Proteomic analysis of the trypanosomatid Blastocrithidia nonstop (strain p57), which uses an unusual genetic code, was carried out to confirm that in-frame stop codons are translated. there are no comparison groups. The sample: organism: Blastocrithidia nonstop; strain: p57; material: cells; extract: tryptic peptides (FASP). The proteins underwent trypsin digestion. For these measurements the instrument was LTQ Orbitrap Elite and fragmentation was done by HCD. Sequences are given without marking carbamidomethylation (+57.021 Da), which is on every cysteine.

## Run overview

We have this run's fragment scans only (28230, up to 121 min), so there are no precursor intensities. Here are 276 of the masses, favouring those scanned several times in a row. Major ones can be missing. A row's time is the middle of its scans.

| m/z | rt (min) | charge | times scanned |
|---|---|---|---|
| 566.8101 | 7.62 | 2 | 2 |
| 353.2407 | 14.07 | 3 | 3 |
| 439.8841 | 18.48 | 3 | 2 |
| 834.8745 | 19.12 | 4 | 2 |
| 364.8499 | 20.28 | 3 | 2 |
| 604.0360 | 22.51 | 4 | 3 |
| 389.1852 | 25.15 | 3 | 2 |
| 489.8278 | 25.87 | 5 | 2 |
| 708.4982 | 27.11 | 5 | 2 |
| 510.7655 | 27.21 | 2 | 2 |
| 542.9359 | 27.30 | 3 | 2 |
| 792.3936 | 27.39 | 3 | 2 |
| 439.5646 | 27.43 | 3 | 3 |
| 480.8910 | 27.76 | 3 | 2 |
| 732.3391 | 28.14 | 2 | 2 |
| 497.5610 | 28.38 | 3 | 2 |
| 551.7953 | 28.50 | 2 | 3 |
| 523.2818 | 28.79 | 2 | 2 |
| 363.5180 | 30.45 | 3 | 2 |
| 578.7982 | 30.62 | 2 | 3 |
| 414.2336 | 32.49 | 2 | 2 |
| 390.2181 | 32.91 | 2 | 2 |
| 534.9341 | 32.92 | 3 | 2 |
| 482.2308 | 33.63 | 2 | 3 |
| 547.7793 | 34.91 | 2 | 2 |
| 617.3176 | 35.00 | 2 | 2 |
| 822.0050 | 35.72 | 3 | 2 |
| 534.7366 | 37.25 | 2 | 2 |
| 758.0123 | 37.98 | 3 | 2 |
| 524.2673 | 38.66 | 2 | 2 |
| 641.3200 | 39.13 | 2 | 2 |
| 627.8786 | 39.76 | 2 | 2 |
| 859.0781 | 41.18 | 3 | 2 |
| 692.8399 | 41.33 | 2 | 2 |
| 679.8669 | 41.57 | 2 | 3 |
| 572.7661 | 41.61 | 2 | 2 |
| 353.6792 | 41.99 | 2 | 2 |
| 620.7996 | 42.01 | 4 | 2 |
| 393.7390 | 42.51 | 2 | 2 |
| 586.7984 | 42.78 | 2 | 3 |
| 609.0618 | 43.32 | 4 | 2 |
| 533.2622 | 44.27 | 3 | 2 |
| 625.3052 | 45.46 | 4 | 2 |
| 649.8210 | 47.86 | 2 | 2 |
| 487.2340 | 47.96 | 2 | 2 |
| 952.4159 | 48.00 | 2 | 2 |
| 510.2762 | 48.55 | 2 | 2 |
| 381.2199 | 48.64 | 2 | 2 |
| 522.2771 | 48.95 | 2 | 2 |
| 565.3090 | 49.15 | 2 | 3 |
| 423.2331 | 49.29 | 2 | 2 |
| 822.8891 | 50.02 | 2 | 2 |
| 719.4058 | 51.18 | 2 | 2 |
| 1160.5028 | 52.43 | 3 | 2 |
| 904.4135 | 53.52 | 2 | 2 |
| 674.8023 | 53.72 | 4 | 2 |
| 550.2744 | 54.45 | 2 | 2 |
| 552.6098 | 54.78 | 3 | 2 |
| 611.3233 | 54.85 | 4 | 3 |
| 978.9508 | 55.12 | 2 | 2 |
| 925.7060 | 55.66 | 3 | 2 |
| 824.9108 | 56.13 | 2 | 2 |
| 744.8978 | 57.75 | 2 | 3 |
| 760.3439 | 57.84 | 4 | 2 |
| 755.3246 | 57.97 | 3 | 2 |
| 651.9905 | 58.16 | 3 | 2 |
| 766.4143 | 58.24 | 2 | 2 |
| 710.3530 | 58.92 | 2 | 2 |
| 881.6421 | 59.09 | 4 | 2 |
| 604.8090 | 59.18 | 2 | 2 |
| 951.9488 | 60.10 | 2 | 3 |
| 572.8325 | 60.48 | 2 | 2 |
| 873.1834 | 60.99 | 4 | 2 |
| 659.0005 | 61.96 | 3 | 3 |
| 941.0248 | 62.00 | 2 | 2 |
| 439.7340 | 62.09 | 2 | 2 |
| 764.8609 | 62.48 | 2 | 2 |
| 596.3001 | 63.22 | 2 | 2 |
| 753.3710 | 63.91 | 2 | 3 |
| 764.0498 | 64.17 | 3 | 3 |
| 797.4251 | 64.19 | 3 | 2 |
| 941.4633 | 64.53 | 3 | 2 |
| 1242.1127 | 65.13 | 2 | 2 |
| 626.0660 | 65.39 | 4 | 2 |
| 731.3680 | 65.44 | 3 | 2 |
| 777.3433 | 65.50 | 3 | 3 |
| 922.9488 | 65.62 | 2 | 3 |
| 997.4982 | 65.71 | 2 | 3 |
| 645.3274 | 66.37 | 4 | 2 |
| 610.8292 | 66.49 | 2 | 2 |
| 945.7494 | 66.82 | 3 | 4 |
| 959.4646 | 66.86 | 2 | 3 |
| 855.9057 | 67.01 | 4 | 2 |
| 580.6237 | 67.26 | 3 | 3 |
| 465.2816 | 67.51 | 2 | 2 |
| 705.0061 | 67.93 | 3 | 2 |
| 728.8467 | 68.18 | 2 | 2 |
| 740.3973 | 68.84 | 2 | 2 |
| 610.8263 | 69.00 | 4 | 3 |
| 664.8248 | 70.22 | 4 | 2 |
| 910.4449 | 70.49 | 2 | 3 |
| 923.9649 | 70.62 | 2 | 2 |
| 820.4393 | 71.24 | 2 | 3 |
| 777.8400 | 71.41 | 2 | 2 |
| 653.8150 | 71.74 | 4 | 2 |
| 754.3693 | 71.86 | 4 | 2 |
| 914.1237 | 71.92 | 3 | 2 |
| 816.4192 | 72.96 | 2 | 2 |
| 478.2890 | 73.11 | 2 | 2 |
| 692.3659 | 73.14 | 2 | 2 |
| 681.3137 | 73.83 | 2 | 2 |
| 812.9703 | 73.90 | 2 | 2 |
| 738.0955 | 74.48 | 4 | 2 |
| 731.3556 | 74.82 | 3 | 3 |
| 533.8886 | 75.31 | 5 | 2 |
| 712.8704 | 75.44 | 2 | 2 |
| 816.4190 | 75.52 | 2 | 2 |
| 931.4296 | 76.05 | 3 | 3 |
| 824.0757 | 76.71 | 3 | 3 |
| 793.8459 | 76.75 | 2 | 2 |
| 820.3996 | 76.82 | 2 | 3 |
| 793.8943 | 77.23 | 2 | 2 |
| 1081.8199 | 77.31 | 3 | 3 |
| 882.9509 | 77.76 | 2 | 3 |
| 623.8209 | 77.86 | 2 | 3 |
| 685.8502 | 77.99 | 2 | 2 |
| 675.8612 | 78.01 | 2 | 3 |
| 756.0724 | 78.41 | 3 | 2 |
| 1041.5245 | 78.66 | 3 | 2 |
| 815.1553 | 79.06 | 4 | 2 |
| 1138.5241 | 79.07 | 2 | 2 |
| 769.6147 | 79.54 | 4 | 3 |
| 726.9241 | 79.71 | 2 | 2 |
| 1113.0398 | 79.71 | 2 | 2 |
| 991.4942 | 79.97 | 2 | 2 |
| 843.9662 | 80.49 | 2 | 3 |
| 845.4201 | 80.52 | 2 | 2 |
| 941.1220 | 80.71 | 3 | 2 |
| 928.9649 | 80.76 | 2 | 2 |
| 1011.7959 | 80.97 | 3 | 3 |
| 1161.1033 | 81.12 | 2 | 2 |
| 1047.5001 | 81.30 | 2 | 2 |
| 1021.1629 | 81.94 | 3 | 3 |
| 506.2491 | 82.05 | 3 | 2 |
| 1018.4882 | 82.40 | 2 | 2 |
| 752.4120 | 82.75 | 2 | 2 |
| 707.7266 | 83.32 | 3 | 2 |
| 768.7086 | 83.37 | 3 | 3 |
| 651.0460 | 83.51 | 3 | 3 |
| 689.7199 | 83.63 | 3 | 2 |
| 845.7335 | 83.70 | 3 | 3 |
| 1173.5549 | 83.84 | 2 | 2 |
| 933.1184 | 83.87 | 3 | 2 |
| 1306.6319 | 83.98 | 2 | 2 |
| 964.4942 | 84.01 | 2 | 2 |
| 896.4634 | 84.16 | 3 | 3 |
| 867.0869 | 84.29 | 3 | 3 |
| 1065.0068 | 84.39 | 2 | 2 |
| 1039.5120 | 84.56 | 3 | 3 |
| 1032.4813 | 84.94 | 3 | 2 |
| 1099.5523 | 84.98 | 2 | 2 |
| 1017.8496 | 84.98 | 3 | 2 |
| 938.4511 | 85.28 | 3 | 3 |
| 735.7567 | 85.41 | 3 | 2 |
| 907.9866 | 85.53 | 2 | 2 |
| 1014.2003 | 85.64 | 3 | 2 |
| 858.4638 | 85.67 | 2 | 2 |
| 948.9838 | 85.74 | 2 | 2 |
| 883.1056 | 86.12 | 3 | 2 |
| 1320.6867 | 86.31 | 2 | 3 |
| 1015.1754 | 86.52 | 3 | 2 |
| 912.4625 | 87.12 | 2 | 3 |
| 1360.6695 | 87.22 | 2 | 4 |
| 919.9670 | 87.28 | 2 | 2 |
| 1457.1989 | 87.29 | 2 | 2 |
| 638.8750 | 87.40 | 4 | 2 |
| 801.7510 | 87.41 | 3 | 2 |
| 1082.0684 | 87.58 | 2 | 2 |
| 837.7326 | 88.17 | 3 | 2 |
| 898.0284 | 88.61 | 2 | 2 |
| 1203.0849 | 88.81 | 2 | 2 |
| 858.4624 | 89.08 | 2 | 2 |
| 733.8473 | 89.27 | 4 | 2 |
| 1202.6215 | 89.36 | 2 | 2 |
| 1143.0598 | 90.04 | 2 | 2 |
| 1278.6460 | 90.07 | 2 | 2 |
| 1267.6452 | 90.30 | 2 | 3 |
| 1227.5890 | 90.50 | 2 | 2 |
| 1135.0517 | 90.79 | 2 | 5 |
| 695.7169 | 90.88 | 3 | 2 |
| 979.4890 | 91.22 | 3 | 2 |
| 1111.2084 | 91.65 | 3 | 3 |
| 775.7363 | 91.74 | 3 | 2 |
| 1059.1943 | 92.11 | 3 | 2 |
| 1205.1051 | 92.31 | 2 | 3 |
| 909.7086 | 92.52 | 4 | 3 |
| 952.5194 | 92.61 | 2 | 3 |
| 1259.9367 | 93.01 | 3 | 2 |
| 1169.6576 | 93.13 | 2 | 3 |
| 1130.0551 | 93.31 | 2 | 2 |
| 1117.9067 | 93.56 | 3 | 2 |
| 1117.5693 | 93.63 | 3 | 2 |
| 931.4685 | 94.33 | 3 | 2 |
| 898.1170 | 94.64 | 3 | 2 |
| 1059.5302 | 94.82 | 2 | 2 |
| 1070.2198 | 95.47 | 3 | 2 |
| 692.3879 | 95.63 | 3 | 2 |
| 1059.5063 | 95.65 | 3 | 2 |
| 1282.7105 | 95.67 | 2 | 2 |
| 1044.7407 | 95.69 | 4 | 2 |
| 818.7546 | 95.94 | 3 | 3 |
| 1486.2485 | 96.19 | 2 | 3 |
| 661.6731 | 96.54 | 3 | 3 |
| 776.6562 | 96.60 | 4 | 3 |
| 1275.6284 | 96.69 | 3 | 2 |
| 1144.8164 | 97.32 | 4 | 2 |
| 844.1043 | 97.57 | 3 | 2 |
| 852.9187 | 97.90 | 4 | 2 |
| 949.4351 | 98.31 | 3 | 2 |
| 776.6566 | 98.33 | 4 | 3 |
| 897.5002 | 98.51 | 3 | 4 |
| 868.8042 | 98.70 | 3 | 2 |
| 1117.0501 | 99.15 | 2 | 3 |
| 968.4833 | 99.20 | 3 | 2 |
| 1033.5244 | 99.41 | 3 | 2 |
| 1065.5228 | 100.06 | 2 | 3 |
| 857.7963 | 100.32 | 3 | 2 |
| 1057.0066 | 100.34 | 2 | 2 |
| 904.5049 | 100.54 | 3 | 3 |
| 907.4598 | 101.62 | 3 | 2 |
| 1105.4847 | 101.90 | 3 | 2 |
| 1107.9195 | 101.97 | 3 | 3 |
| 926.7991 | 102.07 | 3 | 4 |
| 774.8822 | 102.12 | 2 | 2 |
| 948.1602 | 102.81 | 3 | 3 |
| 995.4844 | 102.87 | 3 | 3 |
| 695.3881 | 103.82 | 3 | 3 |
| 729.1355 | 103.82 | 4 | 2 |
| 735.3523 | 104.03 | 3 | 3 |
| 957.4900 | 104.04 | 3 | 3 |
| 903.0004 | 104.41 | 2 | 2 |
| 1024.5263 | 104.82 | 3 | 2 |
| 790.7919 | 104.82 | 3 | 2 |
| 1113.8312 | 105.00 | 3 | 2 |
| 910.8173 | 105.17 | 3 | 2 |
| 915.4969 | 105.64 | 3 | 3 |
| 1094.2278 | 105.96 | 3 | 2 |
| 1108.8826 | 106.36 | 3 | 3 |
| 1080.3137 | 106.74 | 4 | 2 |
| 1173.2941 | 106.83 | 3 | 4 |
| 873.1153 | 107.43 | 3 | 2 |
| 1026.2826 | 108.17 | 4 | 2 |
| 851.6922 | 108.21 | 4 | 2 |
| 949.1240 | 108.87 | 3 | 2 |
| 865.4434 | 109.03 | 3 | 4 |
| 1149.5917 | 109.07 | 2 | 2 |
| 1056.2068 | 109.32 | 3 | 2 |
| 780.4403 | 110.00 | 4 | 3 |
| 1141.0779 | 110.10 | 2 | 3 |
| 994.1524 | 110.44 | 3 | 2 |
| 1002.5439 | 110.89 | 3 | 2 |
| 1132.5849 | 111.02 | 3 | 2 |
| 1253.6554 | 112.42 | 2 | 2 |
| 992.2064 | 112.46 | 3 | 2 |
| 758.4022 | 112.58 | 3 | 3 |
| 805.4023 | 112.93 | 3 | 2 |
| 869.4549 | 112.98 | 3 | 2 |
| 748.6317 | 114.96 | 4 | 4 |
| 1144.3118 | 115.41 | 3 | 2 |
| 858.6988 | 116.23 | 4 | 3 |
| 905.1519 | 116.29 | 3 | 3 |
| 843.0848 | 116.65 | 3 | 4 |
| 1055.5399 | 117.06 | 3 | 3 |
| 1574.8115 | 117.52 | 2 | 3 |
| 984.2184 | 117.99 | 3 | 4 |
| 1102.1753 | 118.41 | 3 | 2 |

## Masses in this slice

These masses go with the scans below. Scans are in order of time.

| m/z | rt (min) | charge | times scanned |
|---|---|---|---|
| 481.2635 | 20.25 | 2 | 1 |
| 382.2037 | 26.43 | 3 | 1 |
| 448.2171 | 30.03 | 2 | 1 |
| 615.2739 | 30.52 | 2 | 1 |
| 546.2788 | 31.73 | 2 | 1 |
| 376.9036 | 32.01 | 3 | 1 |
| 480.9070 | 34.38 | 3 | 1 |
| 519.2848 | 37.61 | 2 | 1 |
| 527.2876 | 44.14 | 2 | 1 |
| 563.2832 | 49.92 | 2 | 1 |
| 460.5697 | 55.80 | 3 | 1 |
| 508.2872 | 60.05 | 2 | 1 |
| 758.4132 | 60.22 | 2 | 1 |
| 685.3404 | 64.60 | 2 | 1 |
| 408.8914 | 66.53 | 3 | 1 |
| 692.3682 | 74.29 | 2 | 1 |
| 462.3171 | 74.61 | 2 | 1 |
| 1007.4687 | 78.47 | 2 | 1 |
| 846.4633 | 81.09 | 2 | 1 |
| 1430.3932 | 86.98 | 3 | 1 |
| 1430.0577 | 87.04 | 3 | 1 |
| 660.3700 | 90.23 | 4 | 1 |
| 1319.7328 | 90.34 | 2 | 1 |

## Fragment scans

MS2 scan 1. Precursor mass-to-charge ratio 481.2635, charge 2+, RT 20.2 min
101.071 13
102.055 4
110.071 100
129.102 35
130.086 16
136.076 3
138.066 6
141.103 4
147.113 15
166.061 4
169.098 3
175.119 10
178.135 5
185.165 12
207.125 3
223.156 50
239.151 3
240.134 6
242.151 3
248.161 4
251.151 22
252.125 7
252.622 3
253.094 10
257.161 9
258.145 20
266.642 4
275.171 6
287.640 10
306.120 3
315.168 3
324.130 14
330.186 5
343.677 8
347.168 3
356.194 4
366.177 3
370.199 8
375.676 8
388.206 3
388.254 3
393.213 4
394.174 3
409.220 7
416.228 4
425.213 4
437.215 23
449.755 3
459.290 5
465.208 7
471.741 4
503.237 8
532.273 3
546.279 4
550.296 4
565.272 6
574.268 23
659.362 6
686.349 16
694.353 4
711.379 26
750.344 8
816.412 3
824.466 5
Explained peaks: 147.113 y1; 275.171 y2; 388.254 y3; 459.290 y4; 711.379 y6; 356.194 y6^2+; 824.466 y7; 251.151 b2; 388.206 b3; 503.237 b4; 252.125 b4^2+; 574.268 b5; 287.640 b5^2+; 129.102 y1-H2O; 130.086 y1-NH3; 257.161 y2-H2O; 258.145 y2-NH3; 694.353 y6-NH3; 370.199 b3-H2O; 223.156 a2; 546.279 a5; 242.151 internal-IQ; 253.094 internal-HD; 324.130 internal-HDA; 366.177 internal-IHD; 437.215 internal-IHDA; 101.071 immonium Q; 110.071 immonium H
ID: HIHDAIQK
Certainty: 0.99

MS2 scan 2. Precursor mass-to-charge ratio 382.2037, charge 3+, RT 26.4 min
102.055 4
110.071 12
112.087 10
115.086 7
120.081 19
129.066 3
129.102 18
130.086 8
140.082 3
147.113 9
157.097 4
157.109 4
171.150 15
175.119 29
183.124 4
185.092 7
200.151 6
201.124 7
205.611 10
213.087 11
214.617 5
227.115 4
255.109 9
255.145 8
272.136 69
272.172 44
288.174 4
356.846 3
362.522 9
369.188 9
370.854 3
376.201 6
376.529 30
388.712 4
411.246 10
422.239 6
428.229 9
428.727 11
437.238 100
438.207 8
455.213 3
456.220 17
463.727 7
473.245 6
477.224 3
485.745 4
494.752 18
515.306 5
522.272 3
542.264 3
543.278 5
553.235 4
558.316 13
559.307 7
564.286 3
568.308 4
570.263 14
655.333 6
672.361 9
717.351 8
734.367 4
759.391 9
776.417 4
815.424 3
Explained peaks: 175.119 y1; 272.172 y2; 288.174 y4^2+; 776.417 y6; 388.712 y6^2+; 437.238 y7^2+; 494.752 y8^2+; 272.136 b2; 369.188 b3; 456.220 b4; 570.263 b5; 485.745 b8^2+; 157.109 y1-H2O; 255.145 y2-NH3; 411.246 y3-NH3; 558.316 y4-NH3; 672.361 y5-NH3; 759.391 y6-NH3; 428.229 y7-H2O^2+; 428.727 y7-NH3^2+; 255.109 b2-NH3; 438.207 b4-H2O; 553.235 b5-NH3; 376.201 prec-H2O^3+; 376.529 prec-NH3^3+; 157.097 internal-PS-CO; 185.092 internal-PS; 213.087 internal-DP; 112.087 immonium R-NH3; 120.081 immonium F
ID: RDPSNFRPR
Certainty: 0.99

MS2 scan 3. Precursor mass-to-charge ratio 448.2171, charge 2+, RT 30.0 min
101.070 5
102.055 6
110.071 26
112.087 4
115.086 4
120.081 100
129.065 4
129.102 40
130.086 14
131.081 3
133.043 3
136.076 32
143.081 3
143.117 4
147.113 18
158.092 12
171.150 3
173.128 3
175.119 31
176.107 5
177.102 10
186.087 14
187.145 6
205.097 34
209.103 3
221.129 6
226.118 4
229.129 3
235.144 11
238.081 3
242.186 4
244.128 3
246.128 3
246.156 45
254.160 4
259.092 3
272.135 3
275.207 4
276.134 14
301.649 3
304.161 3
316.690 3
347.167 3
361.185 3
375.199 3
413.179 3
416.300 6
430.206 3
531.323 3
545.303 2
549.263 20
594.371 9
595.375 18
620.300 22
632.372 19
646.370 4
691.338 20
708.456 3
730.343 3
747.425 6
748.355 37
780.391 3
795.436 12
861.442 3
Explained peaks: 175.119 y1; 246.156 y2; 361.185 y3; 549.263 y5; 620.300 y6; 691.338 y7; 748.355 y8; 205.097 b2; 276.134 b3; 158.092 y1-NH3; 229.129 y2-NH3; 301.649 y6-H2O^2+; 730.343 y8-H2O; 430.206 b5-H2O; 177.102 a2; 101.070 internal-GA-CO; 115.086 internal-AA-CO; 129.065 internal-GA; 143.081 internal-AA; 226.118 internal-AAT-H2O; 244.128 internal-AAT; 112.087 immonium R-NH3; 120.081 immonium F
ID: FGAATSDAR
Certainty: 0.98

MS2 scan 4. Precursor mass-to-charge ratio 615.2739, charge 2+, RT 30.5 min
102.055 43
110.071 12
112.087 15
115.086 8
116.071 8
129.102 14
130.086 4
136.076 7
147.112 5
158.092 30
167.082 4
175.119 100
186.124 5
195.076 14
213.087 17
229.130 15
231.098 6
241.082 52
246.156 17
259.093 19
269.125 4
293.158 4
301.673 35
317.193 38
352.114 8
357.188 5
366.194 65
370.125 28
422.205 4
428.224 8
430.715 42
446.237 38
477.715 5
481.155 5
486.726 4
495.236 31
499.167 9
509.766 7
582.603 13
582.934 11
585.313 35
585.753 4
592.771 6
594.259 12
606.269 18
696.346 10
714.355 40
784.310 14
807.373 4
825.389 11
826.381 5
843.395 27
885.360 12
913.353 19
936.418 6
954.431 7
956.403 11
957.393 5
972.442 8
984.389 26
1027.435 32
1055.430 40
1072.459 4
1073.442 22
Explained peaks: 175.119 y1; 246.156 y2; 317.193 y3; 446.237 y4; 430.715 y7^2+; 495.236 y8^2+; 241.082 b2; 370.125 b3; 784.310 b6; 913.353 b7; 984.389 b8; 1055.430 b9; 158.092 y1-NH3; 229.130 y2-NH3; 428.224 y4-H2O; 843.395 y7-NH3; 422.205 y7-NH3^2+; 972.442 y8-NH3; 486.726 y8-NH3^2+; 352.114 b3-H2O; 213.087 a2; 885.360 a7; 956.403 a8; 1027.435 a9; 606.269 prec-H2O^2+; 231.098 internal-EE-CO; 259.093 internal-EE; 102.055 immonium E; 112.087 immonium R-NH3
ID: [-17.0265]-QEEREEEAAR
Certainty: 0.45
Also possible: [-17.0265]-QEREEEEAAR [0.10]; none of these [0.45]
The order of two neighbouring residues is in doubt.

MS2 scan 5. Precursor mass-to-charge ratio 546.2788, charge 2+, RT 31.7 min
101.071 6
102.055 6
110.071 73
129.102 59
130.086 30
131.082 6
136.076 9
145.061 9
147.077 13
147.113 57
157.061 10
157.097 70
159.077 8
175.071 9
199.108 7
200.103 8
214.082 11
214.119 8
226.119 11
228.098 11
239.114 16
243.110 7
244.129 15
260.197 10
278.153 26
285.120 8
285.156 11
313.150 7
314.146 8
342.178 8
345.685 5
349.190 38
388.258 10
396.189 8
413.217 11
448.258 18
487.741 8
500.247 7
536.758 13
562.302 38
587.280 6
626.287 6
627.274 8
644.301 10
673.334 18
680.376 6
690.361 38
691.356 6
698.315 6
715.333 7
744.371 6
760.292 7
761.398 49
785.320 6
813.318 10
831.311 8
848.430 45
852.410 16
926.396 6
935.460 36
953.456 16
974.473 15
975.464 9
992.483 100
Explained peaks: 147.113 y1; 278.153 y2; 349.190 y3; 448.258 y4; 562.302 y5; 690.361 y6; 345.685 y6^2+; 761.398 y7; 848.430 y8; 935.460 y9; 992.483 y10; 157.097 b2; 244.129 b3; 644.301 b7; 130.086 y1-NH3; 673.334 y6-NH3; 744.371 y7-NH3; 974.473 y10-H2O; 975.464 y10-NH3; 487.741 y10-H2O^2+; 226.119 b3-H2O; 313.150 b4-H2O; 626.287 b7-H2O; 627.274 b7-NH3; 129.102 a2; 131.082 internal-SA-CO; 145.061 internal-GS; 147.077 internal-SS-CO; 157.061 internal-SS-H2O; 159.077 internal-SA; 175.071 internal-SS; 200.103 internal-AQ; 214.119 internal-NV; 243.110 internal-QN; 285.156 internal-NVA; 314.146 internal-AQN; 342.178 internal-QNV; 413.217 internal-AQNV; 101.071 immonium Q
ID: VGSSAQNVAMK
Certainty: 0.99

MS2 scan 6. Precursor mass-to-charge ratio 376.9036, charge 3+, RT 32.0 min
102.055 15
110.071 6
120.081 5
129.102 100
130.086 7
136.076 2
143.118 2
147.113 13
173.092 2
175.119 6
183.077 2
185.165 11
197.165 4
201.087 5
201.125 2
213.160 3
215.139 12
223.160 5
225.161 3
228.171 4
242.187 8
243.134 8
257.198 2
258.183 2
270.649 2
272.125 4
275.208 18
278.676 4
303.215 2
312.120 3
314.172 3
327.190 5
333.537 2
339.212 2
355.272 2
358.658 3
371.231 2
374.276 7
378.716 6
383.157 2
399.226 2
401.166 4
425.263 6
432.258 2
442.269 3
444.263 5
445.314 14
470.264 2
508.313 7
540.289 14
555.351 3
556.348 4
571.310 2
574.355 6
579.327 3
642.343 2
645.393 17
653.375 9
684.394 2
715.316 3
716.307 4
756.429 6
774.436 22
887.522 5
Explained peaks: 147.113 y1; 275.208 y2; 374.276 y3; 445.314 y4; 223.160 y4^2+; 574.355 y5; 645.393 y6; 774.436 y7; 887.522 y8; 444.263 y8^2+; 508.313 y9^2+; 339.212 y9^3+; 242.187 b2; 355.272 b3; 555.351 b5; 684.394 b6; 129.102 y1-H2O; 130.086 y1-NH3; 257.198 y2-H2O; 258.183 y2-NH3; 556.348 y5-H2O; 278.676 y5-H2O^2+; 756.429 y7-H2O; 378.716 y7-H2O^2+; 225.161 b2-NH3; 371.231 prec-NH3^3+; 272.125 internal-AEA; 314.172 internal-IEA; 401.166 internal-EAEA; 442.269 internal-KIEA; 102.055 immonium E
ID: LKIEAEAVKK
Certainty: 0.99

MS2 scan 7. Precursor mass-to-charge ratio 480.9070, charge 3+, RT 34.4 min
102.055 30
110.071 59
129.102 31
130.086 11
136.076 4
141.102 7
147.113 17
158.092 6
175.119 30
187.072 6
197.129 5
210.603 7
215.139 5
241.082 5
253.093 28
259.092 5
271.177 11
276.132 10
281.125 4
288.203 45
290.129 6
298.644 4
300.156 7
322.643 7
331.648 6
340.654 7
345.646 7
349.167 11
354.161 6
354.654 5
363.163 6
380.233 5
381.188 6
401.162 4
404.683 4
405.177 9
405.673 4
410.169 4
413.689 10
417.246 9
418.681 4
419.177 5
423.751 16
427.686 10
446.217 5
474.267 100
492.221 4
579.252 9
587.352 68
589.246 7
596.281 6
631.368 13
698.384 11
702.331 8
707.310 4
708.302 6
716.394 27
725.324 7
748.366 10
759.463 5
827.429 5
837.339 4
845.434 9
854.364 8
Explained peaks: 175.119 y1; 288.203 y2; 474.267 y4; 587.352 y5; 716.394 y6; 845.434 y7; 253.093 b2; 381.188 b3; 596.281 b5; 298.644 b5^2+; 725.324 b6; 363.163 b6^2+; 854.364 b7; 427.686 b7^2+; 158.092 y1-NH3; 271.177 y2-NH3; 698.384 y6-H2O; 827.429 y7-H2O; 579.252 b5-NH3; 290.129 b5-NH3^2+; 707.310 b6-H2O; 708.302 b6-NH3; 354.161 b6-H2O^2+; 354.654 b6-NH3^2+; 837.339 b7-NH3; 418.681 b7-H2O^2+; 419.177 b7-NH3^2+; 187.072 internal-AD; 241.082 internal-EE-H2O; 259.092 internal-EE; 300.156 internal-LAD; 102.055 immonium E; 110.071 immonium H
ID: HDKTNEELADLR
Certainty: 0.99

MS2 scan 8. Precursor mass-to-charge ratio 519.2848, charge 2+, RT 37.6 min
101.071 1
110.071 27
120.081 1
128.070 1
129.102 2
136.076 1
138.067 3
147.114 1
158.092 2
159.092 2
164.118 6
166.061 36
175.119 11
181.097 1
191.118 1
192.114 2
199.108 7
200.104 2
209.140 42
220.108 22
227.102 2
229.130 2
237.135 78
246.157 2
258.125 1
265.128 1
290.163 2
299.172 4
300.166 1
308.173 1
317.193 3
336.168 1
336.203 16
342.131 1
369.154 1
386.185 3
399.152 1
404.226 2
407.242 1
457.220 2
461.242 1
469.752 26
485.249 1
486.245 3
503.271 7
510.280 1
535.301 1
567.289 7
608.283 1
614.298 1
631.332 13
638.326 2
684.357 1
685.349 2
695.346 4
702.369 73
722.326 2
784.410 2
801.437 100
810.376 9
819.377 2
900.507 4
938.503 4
Explained peaks: 175.119 y1; 631.332 y5; 702.369 y6; 801.437 y7; 900.507 y8; 237.135 b2; 336.203 b3; 407.242 b4; 158.092 y1-NH3; 457.220 y4-H2O; 614.298 y5-NH3; 684.357 y6-H2O; 784.410 y7-NH3; 209.140 a2; 510.280 prec-H2O^2+; 101.071 immonium Q; 110.071 immonium H
ID: HVVARDGQR
Certainty: 0.95

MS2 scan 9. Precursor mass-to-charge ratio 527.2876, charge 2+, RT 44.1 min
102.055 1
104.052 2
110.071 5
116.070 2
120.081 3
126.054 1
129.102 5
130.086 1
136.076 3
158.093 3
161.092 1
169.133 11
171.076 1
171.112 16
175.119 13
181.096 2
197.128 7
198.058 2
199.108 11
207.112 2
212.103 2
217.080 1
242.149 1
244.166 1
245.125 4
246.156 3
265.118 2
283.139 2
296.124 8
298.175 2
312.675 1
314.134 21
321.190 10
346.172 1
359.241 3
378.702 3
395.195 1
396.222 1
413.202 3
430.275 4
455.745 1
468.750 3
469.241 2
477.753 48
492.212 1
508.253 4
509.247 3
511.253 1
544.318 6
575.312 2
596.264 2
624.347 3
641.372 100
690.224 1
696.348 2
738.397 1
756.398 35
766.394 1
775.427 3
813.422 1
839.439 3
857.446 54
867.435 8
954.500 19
Explained peaks: 175.119 y1; 246.156 y2; 359.241 y3; 430.275 y4; 544.318 y5; 641.372 y6; 321.190 y6^2+; 756.398 y7; 378.702 y7^2+; 857.446 y8; 954.500 y9; 477.753 y9^2+; 197.128 b2; 298.175 b3; 413.202 b4; 158.093 y1-NH3; 624.347 y6-NH3; 312.675 y6-NH3^2+; 839.439 y8-H2O; 468.750 y9-H2O^2+; 469.241 y9-NH3^2+; 395.195 b4-H2O; 169.133 a2; 171.112 internal-PT-CO; 181.096 internal-PT-H2O; 199.108 internal-PT; 212.103 internal-PN; 217.080 internal-TD; 283.139 internal-PNA; 296.124 internal-PTD-H2O; 314.134 internal-PTD; 396.222 internal-PNAL; 596.264 internal-PTDPNA
ID: VPTDPNALAR
Certainty: 0.99

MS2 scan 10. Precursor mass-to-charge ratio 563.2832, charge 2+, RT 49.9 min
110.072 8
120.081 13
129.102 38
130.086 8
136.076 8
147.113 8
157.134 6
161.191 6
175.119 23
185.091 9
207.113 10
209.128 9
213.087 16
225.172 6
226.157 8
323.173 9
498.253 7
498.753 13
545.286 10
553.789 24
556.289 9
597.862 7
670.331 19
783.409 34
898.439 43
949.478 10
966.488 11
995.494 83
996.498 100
Explained peaks: no ion series assigned
ID: no peptide assigned

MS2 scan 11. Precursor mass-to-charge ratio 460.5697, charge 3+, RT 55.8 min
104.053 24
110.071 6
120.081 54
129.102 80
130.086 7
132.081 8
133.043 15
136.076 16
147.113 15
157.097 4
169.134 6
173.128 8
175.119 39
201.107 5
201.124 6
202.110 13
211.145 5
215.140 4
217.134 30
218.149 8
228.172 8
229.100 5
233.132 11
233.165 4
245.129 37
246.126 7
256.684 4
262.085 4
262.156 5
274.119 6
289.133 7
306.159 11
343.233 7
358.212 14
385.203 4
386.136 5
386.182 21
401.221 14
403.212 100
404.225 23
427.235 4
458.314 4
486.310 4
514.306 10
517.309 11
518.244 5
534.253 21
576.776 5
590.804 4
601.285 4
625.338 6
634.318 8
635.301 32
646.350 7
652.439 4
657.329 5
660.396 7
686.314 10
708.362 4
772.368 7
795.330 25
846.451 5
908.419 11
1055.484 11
Explained peaks: 175.119 y1; 306.159 y2; 403.212 y3; 202.110 y3^2+; 534.253 y4; 635.301 y5; 795.330 y6; 908.419 y7; 1055.484 y8; 576.776 y9^2+; 228.172 b2; 846.451 b7; 289.133 y2-NH3; 385.203 y3-H2O; 386.182 y3-NH3; 211.145 b2-NH3; 201.107 internal-MP-CO; 217.134 internal-PF-CO; 229.100 internal-MP; 245.129 internal-PF; 262.085 internal-CT; 358.212 internal-PFI; 486.310 internal-KPFI; 518.244 internal-PFIC; 104.053 immonium M; 120.081 immonium F; 133.043 immonium C(cam)
ID: VKPFICTMPMR
Certainty: 0.98

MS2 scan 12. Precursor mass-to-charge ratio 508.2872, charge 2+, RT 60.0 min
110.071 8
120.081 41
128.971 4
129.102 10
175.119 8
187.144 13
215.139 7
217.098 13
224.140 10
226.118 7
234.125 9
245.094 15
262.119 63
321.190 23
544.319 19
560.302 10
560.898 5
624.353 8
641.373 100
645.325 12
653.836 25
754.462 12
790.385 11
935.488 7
Explained peaks: 175.119 y1; 544.319 y5; 641.373 y6; 321.190 y6^2+; 754.462 y7; 262.119 b2; 245.094 b2-NH3; 234.125 a2; 226.118 internal-PGA; 120.081 immonium F
ID: FNLPGALQR
Certainty: 0.98

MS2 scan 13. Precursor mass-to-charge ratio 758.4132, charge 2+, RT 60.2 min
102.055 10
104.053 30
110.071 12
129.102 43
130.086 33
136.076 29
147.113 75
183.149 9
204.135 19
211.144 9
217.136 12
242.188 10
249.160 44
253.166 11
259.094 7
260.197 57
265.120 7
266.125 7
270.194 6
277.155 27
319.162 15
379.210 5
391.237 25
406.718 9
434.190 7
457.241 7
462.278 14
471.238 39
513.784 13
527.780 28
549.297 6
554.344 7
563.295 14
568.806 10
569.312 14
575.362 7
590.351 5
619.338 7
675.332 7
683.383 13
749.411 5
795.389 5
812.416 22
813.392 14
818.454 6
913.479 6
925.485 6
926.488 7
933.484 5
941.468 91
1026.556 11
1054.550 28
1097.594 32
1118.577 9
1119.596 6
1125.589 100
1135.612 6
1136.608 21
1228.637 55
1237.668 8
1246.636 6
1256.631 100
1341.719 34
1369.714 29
Explained peaks: 147.113 y1; 260.197 y2; 391.237 y3; 462.278 y4; 575.362 y5; 1118.577 y10; 1246.636 y11; 270.194 b2; 554.344 b5; 683.383 b6; 406.718 b7^2+; 941.468 b8; 471.238 b8^2+; 1054.550 b9; 527.780 b9^2+; 1125.589 b10; 563.295 b10^2+; 1256.631 b11; 1369.714 b12; 129.102 y1-H2O; 130.086 y1-NH3; 242.188 y2-H2O; 253.166 b2-NH3; 913.479 a8; 1026.556 a9; 1097.594 a10; 1228.637 a11; 1341.719 a12; 749.411 prec-H2O^2+; 259.094 internal-EE; 102.055 immonium E; 104.053 immonium M
ID: LRQGVEEELAMLK
Certainty: 0.99

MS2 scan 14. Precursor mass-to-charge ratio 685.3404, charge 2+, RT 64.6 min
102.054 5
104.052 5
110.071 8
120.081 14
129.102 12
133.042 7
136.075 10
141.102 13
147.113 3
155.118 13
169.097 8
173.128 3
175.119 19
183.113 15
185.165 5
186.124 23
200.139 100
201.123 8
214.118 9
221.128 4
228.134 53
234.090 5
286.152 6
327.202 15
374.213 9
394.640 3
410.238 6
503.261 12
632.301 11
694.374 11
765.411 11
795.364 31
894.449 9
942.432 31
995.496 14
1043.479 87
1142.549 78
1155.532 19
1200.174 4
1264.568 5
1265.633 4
Explained peaks: 175.119 y1; 374.213 y3; 503.261 y4; 632.301 y5; 795.364 y6; 942.432 y7; 1043.479 y8; 1142.549 y9; 228.134 b2; 327.202 b3; 286.152 y2-NH3; 410.238 b4-H2O; 200.139 a2; 173.128 internal-VT-CO; 183.113 internal-VT-H2O; 201.123 internal-VT; 102.054 immonium E; 120.081 immonium F; 136.075 immonium Y
ID: NIVTFYEEAQR
Certainty: 0.99

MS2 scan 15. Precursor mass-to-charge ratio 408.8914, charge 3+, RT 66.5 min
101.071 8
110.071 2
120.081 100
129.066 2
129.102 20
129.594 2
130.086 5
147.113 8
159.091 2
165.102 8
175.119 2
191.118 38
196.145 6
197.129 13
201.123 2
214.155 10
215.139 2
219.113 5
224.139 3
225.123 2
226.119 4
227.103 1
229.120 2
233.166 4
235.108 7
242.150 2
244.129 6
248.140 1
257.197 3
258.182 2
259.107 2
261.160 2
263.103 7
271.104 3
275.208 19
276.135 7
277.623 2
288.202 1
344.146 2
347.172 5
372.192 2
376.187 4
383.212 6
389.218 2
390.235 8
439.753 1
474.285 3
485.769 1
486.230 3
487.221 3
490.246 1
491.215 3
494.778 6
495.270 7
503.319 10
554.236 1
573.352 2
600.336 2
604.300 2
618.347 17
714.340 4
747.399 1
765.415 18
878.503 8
Explained peaks: 147.113 y1; 275.208 y2; 390.235 y3; 503.319 y4; 618.347 y5; 765.415 y6; 383.212 y6^2+; 878.503 y7; 439.753 y7^2+; 219.113 b2; 347.172 b3; 129.102 y1-H2O; 130.086 y1-NH3; 257.197 y2-H2O; 258.182 y2-NH3; 129.594 y2-NH3^2+; 600.336 y5-H2O; 747.399 y6-H2O; 494.778 y8-H2O^2+; 495.270 y8-NH3^2+; 191.118 a2; 201.123 internal-DL-CO; 214.155 internal-QL-CO; 229.120 internal-DL; 233.166 internal-LF-CO; 235.108 internal-FD-CO; 242.150 internal-QL; 244.129 internal-DK; 248.140 internal-FQ-CO; 261.160 internal-LF; 263.103 internal-FD; 276.135 internal-FQ; 344.146 internal-DLD; 376.187 internal-LFD; 389.218 internal-FQL; 491.215 internal-FDLD; 101.071 immonium Q; 120.081 immonium F
ID: AFQLFDLDKK
Certainty: 0.99

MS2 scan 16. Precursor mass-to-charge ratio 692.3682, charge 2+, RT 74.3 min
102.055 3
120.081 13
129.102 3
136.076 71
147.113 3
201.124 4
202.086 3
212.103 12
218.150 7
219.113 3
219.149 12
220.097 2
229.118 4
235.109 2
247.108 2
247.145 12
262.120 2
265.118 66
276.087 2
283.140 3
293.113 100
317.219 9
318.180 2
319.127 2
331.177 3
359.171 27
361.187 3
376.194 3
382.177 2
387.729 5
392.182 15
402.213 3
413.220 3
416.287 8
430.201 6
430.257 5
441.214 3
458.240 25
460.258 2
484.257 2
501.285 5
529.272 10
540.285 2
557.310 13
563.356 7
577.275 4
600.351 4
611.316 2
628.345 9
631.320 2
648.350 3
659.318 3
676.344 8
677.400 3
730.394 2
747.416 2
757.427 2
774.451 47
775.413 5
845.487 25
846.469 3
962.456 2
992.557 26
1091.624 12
Explained peaks: 147.113 y1; 218.150 y2; 317.219 y3; 416.287 y4; 563.356 y5; 677.400 y6; 774.451 y7; 387.729 y7^2+; 845.487 y8; 992.557 y9; 1091.624 y10; 293.113 b2; 392.182 b3; 129.102 y1-H2O; 201.124 y2-NH3; 757.427 y7-NH3; 265.118 a2; 212.103 internal-PN; 219.113 internal-FA; 219.149 internal-VF-CO; 229.118 internal-EV; 247.145 internal-VF; 262.120 internal-NF; 283.140 internal-APN; 318.180 internal-VFA; 359.171 internal-PNF; 361.187 internal-NFV; 458.240 internal-PNFV; 460.258 internal-NFVV; 557.310 internal-PNFVV; 628.345 internal-PNFVVA; 102.055 immonium E; 120.081 immonium F; 136.076 immonium Y
ID: YEVFAPNFVVAK
Certainty: 0.99

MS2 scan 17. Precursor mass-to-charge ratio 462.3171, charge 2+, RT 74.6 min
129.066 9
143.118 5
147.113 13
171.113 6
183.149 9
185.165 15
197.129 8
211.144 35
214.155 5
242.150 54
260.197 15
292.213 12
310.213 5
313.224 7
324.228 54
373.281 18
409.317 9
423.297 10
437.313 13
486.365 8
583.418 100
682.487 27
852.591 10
Explained peaks: 147.113 y1; 260.197 y2; 373.281 y3; 486.365 y4; 583.418 y5; 292.213 y5^2+; 682.487 y6; 852.591 y8; 129.066 b2; 242.150 b3; 214.155 a3; 143.118 internal-GL-CO; 171.113 internal-GL; 183.149 internal-PL-CO; 197.129 internal-VP; 211.144 internal-PL; 310.213 internal-LVP; 324.228 internal-PLL; 423.297 internal-LVPL; 437.313 internal-PLLI
ID: AGLVPLLIK
Certainty: 0.99

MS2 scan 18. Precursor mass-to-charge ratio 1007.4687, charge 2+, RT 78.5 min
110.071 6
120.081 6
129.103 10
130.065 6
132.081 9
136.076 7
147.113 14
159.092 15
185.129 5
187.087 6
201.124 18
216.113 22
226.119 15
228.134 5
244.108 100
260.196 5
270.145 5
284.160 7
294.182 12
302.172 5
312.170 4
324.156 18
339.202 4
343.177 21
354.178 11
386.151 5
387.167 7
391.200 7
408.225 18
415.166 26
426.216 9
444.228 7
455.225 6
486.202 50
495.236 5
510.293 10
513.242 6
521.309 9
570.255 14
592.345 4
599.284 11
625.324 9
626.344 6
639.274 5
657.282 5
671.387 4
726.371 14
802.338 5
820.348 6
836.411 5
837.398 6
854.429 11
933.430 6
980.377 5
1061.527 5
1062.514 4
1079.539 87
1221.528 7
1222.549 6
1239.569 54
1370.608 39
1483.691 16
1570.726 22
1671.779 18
Explained peaks: 147.113 y1; 260.196 y2; 510.293 y4; 625.324 y5; 726.371 y6; 854.429 y7; 1079.539 y9; 1239.569 y10; 1370.608 y11; 1483.691 y12; 1570.726 y13; 1671.779 y14; 244.108 b2; 343.177 b3; 444.228 b4; 129.103 y1-H2O; 836.411 y7-H2O; 837.398 y7-NH3; 1061.527 y9-H2O; 1062.514 y9-NH3; 1222.549 y10-NH3; 426.216 b4-H2O; 513.242 b5-H2O; 216.113 a2; 201.124 internal-VT; 226.119 internal-PQ; 284.160 internal-TSL-H2O; 302.172 internal-TSL; 354.178 internal-PQQ; 386.151 internal-CPQ; 455.225 internal-PQQT; 570.255 internal-PQQTD; 657.282 internal-PQQTDS; 136.076 immonium Y; 159.092 immonium W
ID: GWVTSLMCPQQTDSYIK
Certainty: 0.99

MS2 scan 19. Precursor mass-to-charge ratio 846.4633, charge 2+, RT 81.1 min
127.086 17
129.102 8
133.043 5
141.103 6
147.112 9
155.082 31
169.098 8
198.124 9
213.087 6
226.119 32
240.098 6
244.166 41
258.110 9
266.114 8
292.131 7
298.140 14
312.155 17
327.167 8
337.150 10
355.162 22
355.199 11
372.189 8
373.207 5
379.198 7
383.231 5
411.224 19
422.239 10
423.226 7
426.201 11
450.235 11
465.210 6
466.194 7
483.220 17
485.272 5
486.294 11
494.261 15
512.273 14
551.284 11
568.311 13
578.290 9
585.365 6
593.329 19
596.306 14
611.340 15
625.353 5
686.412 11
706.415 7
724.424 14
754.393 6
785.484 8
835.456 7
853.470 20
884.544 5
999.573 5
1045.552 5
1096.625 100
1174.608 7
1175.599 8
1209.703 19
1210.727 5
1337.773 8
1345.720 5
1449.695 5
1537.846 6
Explained peaks: 147.112 y1; 244.166 y2; 373.207 y3; 486.294 y4; 585.365 y5; 686.412 y6; 785.484 y7; 884.544 y8; 999.573 y9; 1096.625 y10; 1209.703 y11; 1337.773 y12; 1537.846 y14; 155.082 b2; 226.119 b3; 355.162 b4; 483.220 b5; 596.306 b6; 129.102 y1-H2O; 355.199 y3-H2O; 337.150 b4-H2O; 465.210 b5-H2O; 466.194 b5-NH3; 578.290 b6-H2O; 127.086 a2; 198.124 a3; 327.167 a4; 568.311 a6; 141.103 internal-PA-CO; 169.098 internal-PA; 213.087 internal-PD; 240.098 internal-EQ-H2O; 258.110 internal-EQ; 298.140 internal-PAE; 312.155 internal-PDV; 411.224 internal-PDVV; 426.201 internal-PAEQ; 512.273 internal-PDVVT; 611.340 internal-PDVVTV
ID: GPAEQLPDVVTVLEPK
Certainty: 0.99

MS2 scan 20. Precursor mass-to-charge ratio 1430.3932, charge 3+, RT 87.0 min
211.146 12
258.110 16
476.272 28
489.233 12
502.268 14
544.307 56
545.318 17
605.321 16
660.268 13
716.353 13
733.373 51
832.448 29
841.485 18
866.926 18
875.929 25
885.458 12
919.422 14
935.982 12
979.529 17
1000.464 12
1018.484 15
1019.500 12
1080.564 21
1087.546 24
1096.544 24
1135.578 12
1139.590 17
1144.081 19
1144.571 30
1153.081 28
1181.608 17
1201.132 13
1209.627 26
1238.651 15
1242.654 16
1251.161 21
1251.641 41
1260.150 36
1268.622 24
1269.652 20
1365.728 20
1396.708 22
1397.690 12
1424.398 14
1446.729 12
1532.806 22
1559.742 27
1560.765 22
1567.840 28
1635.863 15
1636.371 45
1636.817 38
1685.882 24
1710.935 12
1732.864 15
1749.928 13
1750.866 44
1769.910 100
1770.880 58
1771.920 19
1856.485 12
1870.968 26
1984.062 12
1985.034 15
Explained peaks: 476.272 y4; 605.321 y5; 733.373 y6; 832.448 y7; 979.529 y8; 1080.564 y9; 1181.608 y10; 1268.622 y11; 1396.708 y12; 1559.742 y13; 1769.910 y15; 885.458 y15^2+; 1870.968 y16; 935.982 y16^2+; 1984.062 y17; 258.110 b2; 919.422 b8; 1018.484 b9; 1635.863 b15; 1750.866 b16; 875.929 b16^2+; 716.353 y6-NH3; 1251.641 y11-NH3; 1260.150 y23-NH3^2+; 1365.728 y25-H2O^2+; 660.268 b6-H2O; 1000.464 b9-H2O; 1732.864 b16-H2O; 866.926 b16-H2O^2+; 211.146 internal-PI; 502.268 internal-PIYQ
ID: EQGFDTLQVHAGVRPDPITGAILTPIYQSTTFVQESIEK selected as M+3
Certainty: 0.90

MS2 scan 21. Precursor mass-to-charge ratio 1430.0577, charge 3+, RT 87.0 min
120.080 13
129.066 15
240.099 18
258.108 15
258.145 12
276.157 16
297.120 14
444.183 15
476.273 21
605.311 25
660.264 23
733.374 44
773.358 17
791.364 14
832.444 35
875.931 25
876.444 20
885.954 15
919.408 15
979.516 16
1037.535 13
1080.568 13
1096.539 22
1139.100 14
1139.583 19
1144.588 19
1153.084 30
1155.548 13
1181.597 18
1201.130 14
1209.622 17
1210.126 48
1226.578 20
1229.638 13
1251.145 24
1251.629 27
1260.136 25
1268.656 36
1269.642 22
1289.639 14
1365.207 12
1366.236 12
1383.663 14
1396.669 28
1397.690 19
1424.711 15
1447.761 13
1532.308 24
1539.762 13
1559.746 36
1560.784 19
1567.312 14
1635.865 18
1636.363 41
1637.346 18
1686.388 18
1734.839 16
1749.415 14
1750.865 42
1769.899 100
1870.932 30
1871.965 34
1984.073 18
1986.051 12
Explained peaks: 276.157 y2; 476.273 y4; 605.311 y5; 733.374 y6; 832.444 y7; 979.516 y8; 1080.568 y9; 1181.597 y10; 1268.656 y11; 1396.669 y12; 1559.746 y13; 1769.899 y15; 1870.932 y16; 258.108 b2; 791.364 b7; 919.408 b8; 1155.548 b10; 1226.578 b11; 1750.865 b16; 875.931 b16^2+; 258.145 y2-H2O; 1251.629 y11-NH3; 876.444 y15-H2O^2+; 240.099 b2-H2O; 297.120 b3-H2O; 444.183 b4-H2O; 660.264 b6-H2O; 773.358 b7-H2O; 129.066 internal-AG; 120.080 immonium F
ID: EQGFDTLQVHAGVRPDPITGAILTPIYQSTTFVQESIEK selected as M+2
Certainty: 0.85
Also possible: none of these [0.15]

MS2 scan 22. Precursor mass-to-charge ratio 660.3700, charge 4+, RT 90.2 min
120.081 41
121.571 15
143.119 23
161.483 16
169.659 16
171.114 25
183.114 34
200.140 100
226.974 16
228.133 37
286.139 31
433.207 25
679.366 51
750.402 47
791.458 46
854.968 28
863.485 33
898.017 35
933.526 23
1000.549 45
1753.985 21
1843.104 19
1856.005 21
Explained peaks: 679.366 y7; 750.402 y8; 863.485 y9; 1000.549 y10; 791.458 y16^2+; 898.017 y18^2+; 933.526 y19^2+; 228.133 b2; 200.140 a2; 143.119 internal-GL-CO; 171.114 internal-GL; 286.139 internal-GLD; 433.207 internal-FGLD; 120.081 immonium F
ID: NIFGLDIANVGALNLLHLAPGGHVGR
Certainty: 0.90

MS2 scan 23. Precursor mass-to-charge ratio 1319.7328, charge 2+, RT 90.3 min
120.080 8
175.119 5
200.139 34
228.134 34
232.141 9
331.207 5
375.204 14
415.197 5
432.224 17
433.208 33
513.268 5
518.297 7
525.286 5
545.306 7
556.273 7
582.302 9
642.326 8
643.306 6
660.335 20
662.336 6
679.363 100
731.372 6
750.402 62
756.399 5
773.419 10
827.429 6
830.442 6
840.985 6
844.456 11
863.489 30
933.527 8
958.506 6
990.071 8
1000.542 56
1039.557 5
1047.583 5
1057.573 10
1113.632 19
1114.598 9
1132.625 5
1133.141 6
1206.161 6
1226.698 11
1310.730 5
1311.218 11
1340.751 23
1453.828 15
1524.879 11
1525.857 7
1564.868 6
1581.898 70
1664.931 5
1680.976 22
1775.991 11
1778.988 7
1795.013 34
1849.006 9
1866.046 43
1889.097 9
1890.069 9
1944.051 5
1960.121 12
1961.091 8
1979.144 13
The same neutral mass as scan 22, at another charge and at about the same time. The peaks in common include that scan's b2, y7, y8, y9, y10 and y19^2+.
Explained peaks: 175.119 y1; 232.141 y2; 331.207 y3; 525.286 y5; 582.302 y6; 679.363 y7; 750.402 y8; 863.489 y9; 1000.542 y10; 1113.632 y11; 1226.698 y12; 1340.751 y13; 1453.828 y14; 1524.879 y15; 1581.898 y16; 1680.976 y17; 840.985 y17^2+; 1795.013 y18; 1866.046 y19; 933.527 y19^2+; 1979.144 y20; 990.071 y20^2+; 1047.583 y21^2+; 1132.625 y23^2+; 1206.161 y24^2+; 228.134 b2; 375.204 b3; 432.224 b4; 545.306 b5; 660.335 b6; 773.419 b7; 844.456 b8; 958.506 b9; 1057.573 b10; 1114.598 b11; 1525.857 b15; 1775.991 b17; 1889.097 b18; 1960.121 b19; 662.336 y7-NH3; 1564.868 y16-NH3; 1849.006 y19-NH3; 415.197 b4-NH3; 642.326 b6-H2O; 643.306 b6-NH3; 756.399 b7-NH3; 827.429 b8-NH3; 1039.557 b10-H2O; 200.139 a2; 1310.730 prec-H2O^2+; 1311.218 prec-NH3^2+; 433.208 internal-FGLD; 120.080 immonium F
ID: NIFGLDIANVGALNLLHLAPGGHVGR
Certainty: 0.99

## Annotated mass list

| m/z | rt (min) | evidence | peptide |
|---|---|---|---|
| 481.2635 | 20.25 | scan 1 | HIHDAIQK |
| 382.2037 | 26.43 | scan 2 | RDPSNFRPR |
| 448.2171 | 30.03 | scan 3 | FGAATSDAR |
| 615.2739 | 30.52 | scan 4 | [-17.0265]-QEEREEEAAR (only a guess) |
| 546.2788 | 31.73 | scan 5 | VGSSAQNVAMK |
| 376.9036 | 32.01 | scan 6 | LKIEAEAVKK |
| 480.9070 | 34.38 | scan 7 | HDKTNEELADLR |
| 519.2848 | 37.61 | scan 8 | HVVARDGQR |
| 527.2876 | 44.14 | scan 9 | VPTDPNALAR |
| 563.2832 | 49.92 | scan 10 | unlabelled |
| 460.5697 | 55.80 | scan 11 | VKPFICTMPMR |
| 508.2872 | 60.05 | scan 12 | FNLPGALQR |
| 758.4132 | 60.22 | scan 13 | LRQGVEEELAMLK |
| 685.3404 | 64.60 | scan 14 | NIVTFYEEAQR |
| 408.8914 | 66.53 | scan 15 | AFQLFDLDKK |
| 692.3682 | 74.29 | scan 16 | YEVFAPNFVVAK |
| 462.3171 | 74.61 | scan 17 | AGLVPLLIK |
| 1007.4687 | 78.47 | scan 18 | GWVTSLMCPQQTDSYIK |
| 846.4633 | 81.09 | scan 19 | GPAEQLPDVVTVLEPK |
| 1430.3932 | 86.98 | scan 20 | EQGFDTLQVHAGVRPDPITGAILTPIYQSTTFVQESIEK selected as M+3 |
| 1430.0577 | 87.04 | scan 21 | EQGFDTLQVHAGVRPDPITGAILTPIYQSTTFVQESIEK selected as M+2 |
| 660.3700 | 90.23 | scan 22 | NIFGLDIANVGALNLLHLAPGGHVGR |
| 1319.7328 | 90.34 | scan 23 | NIFGLDIANVGALNLLHLAPGGHVGR |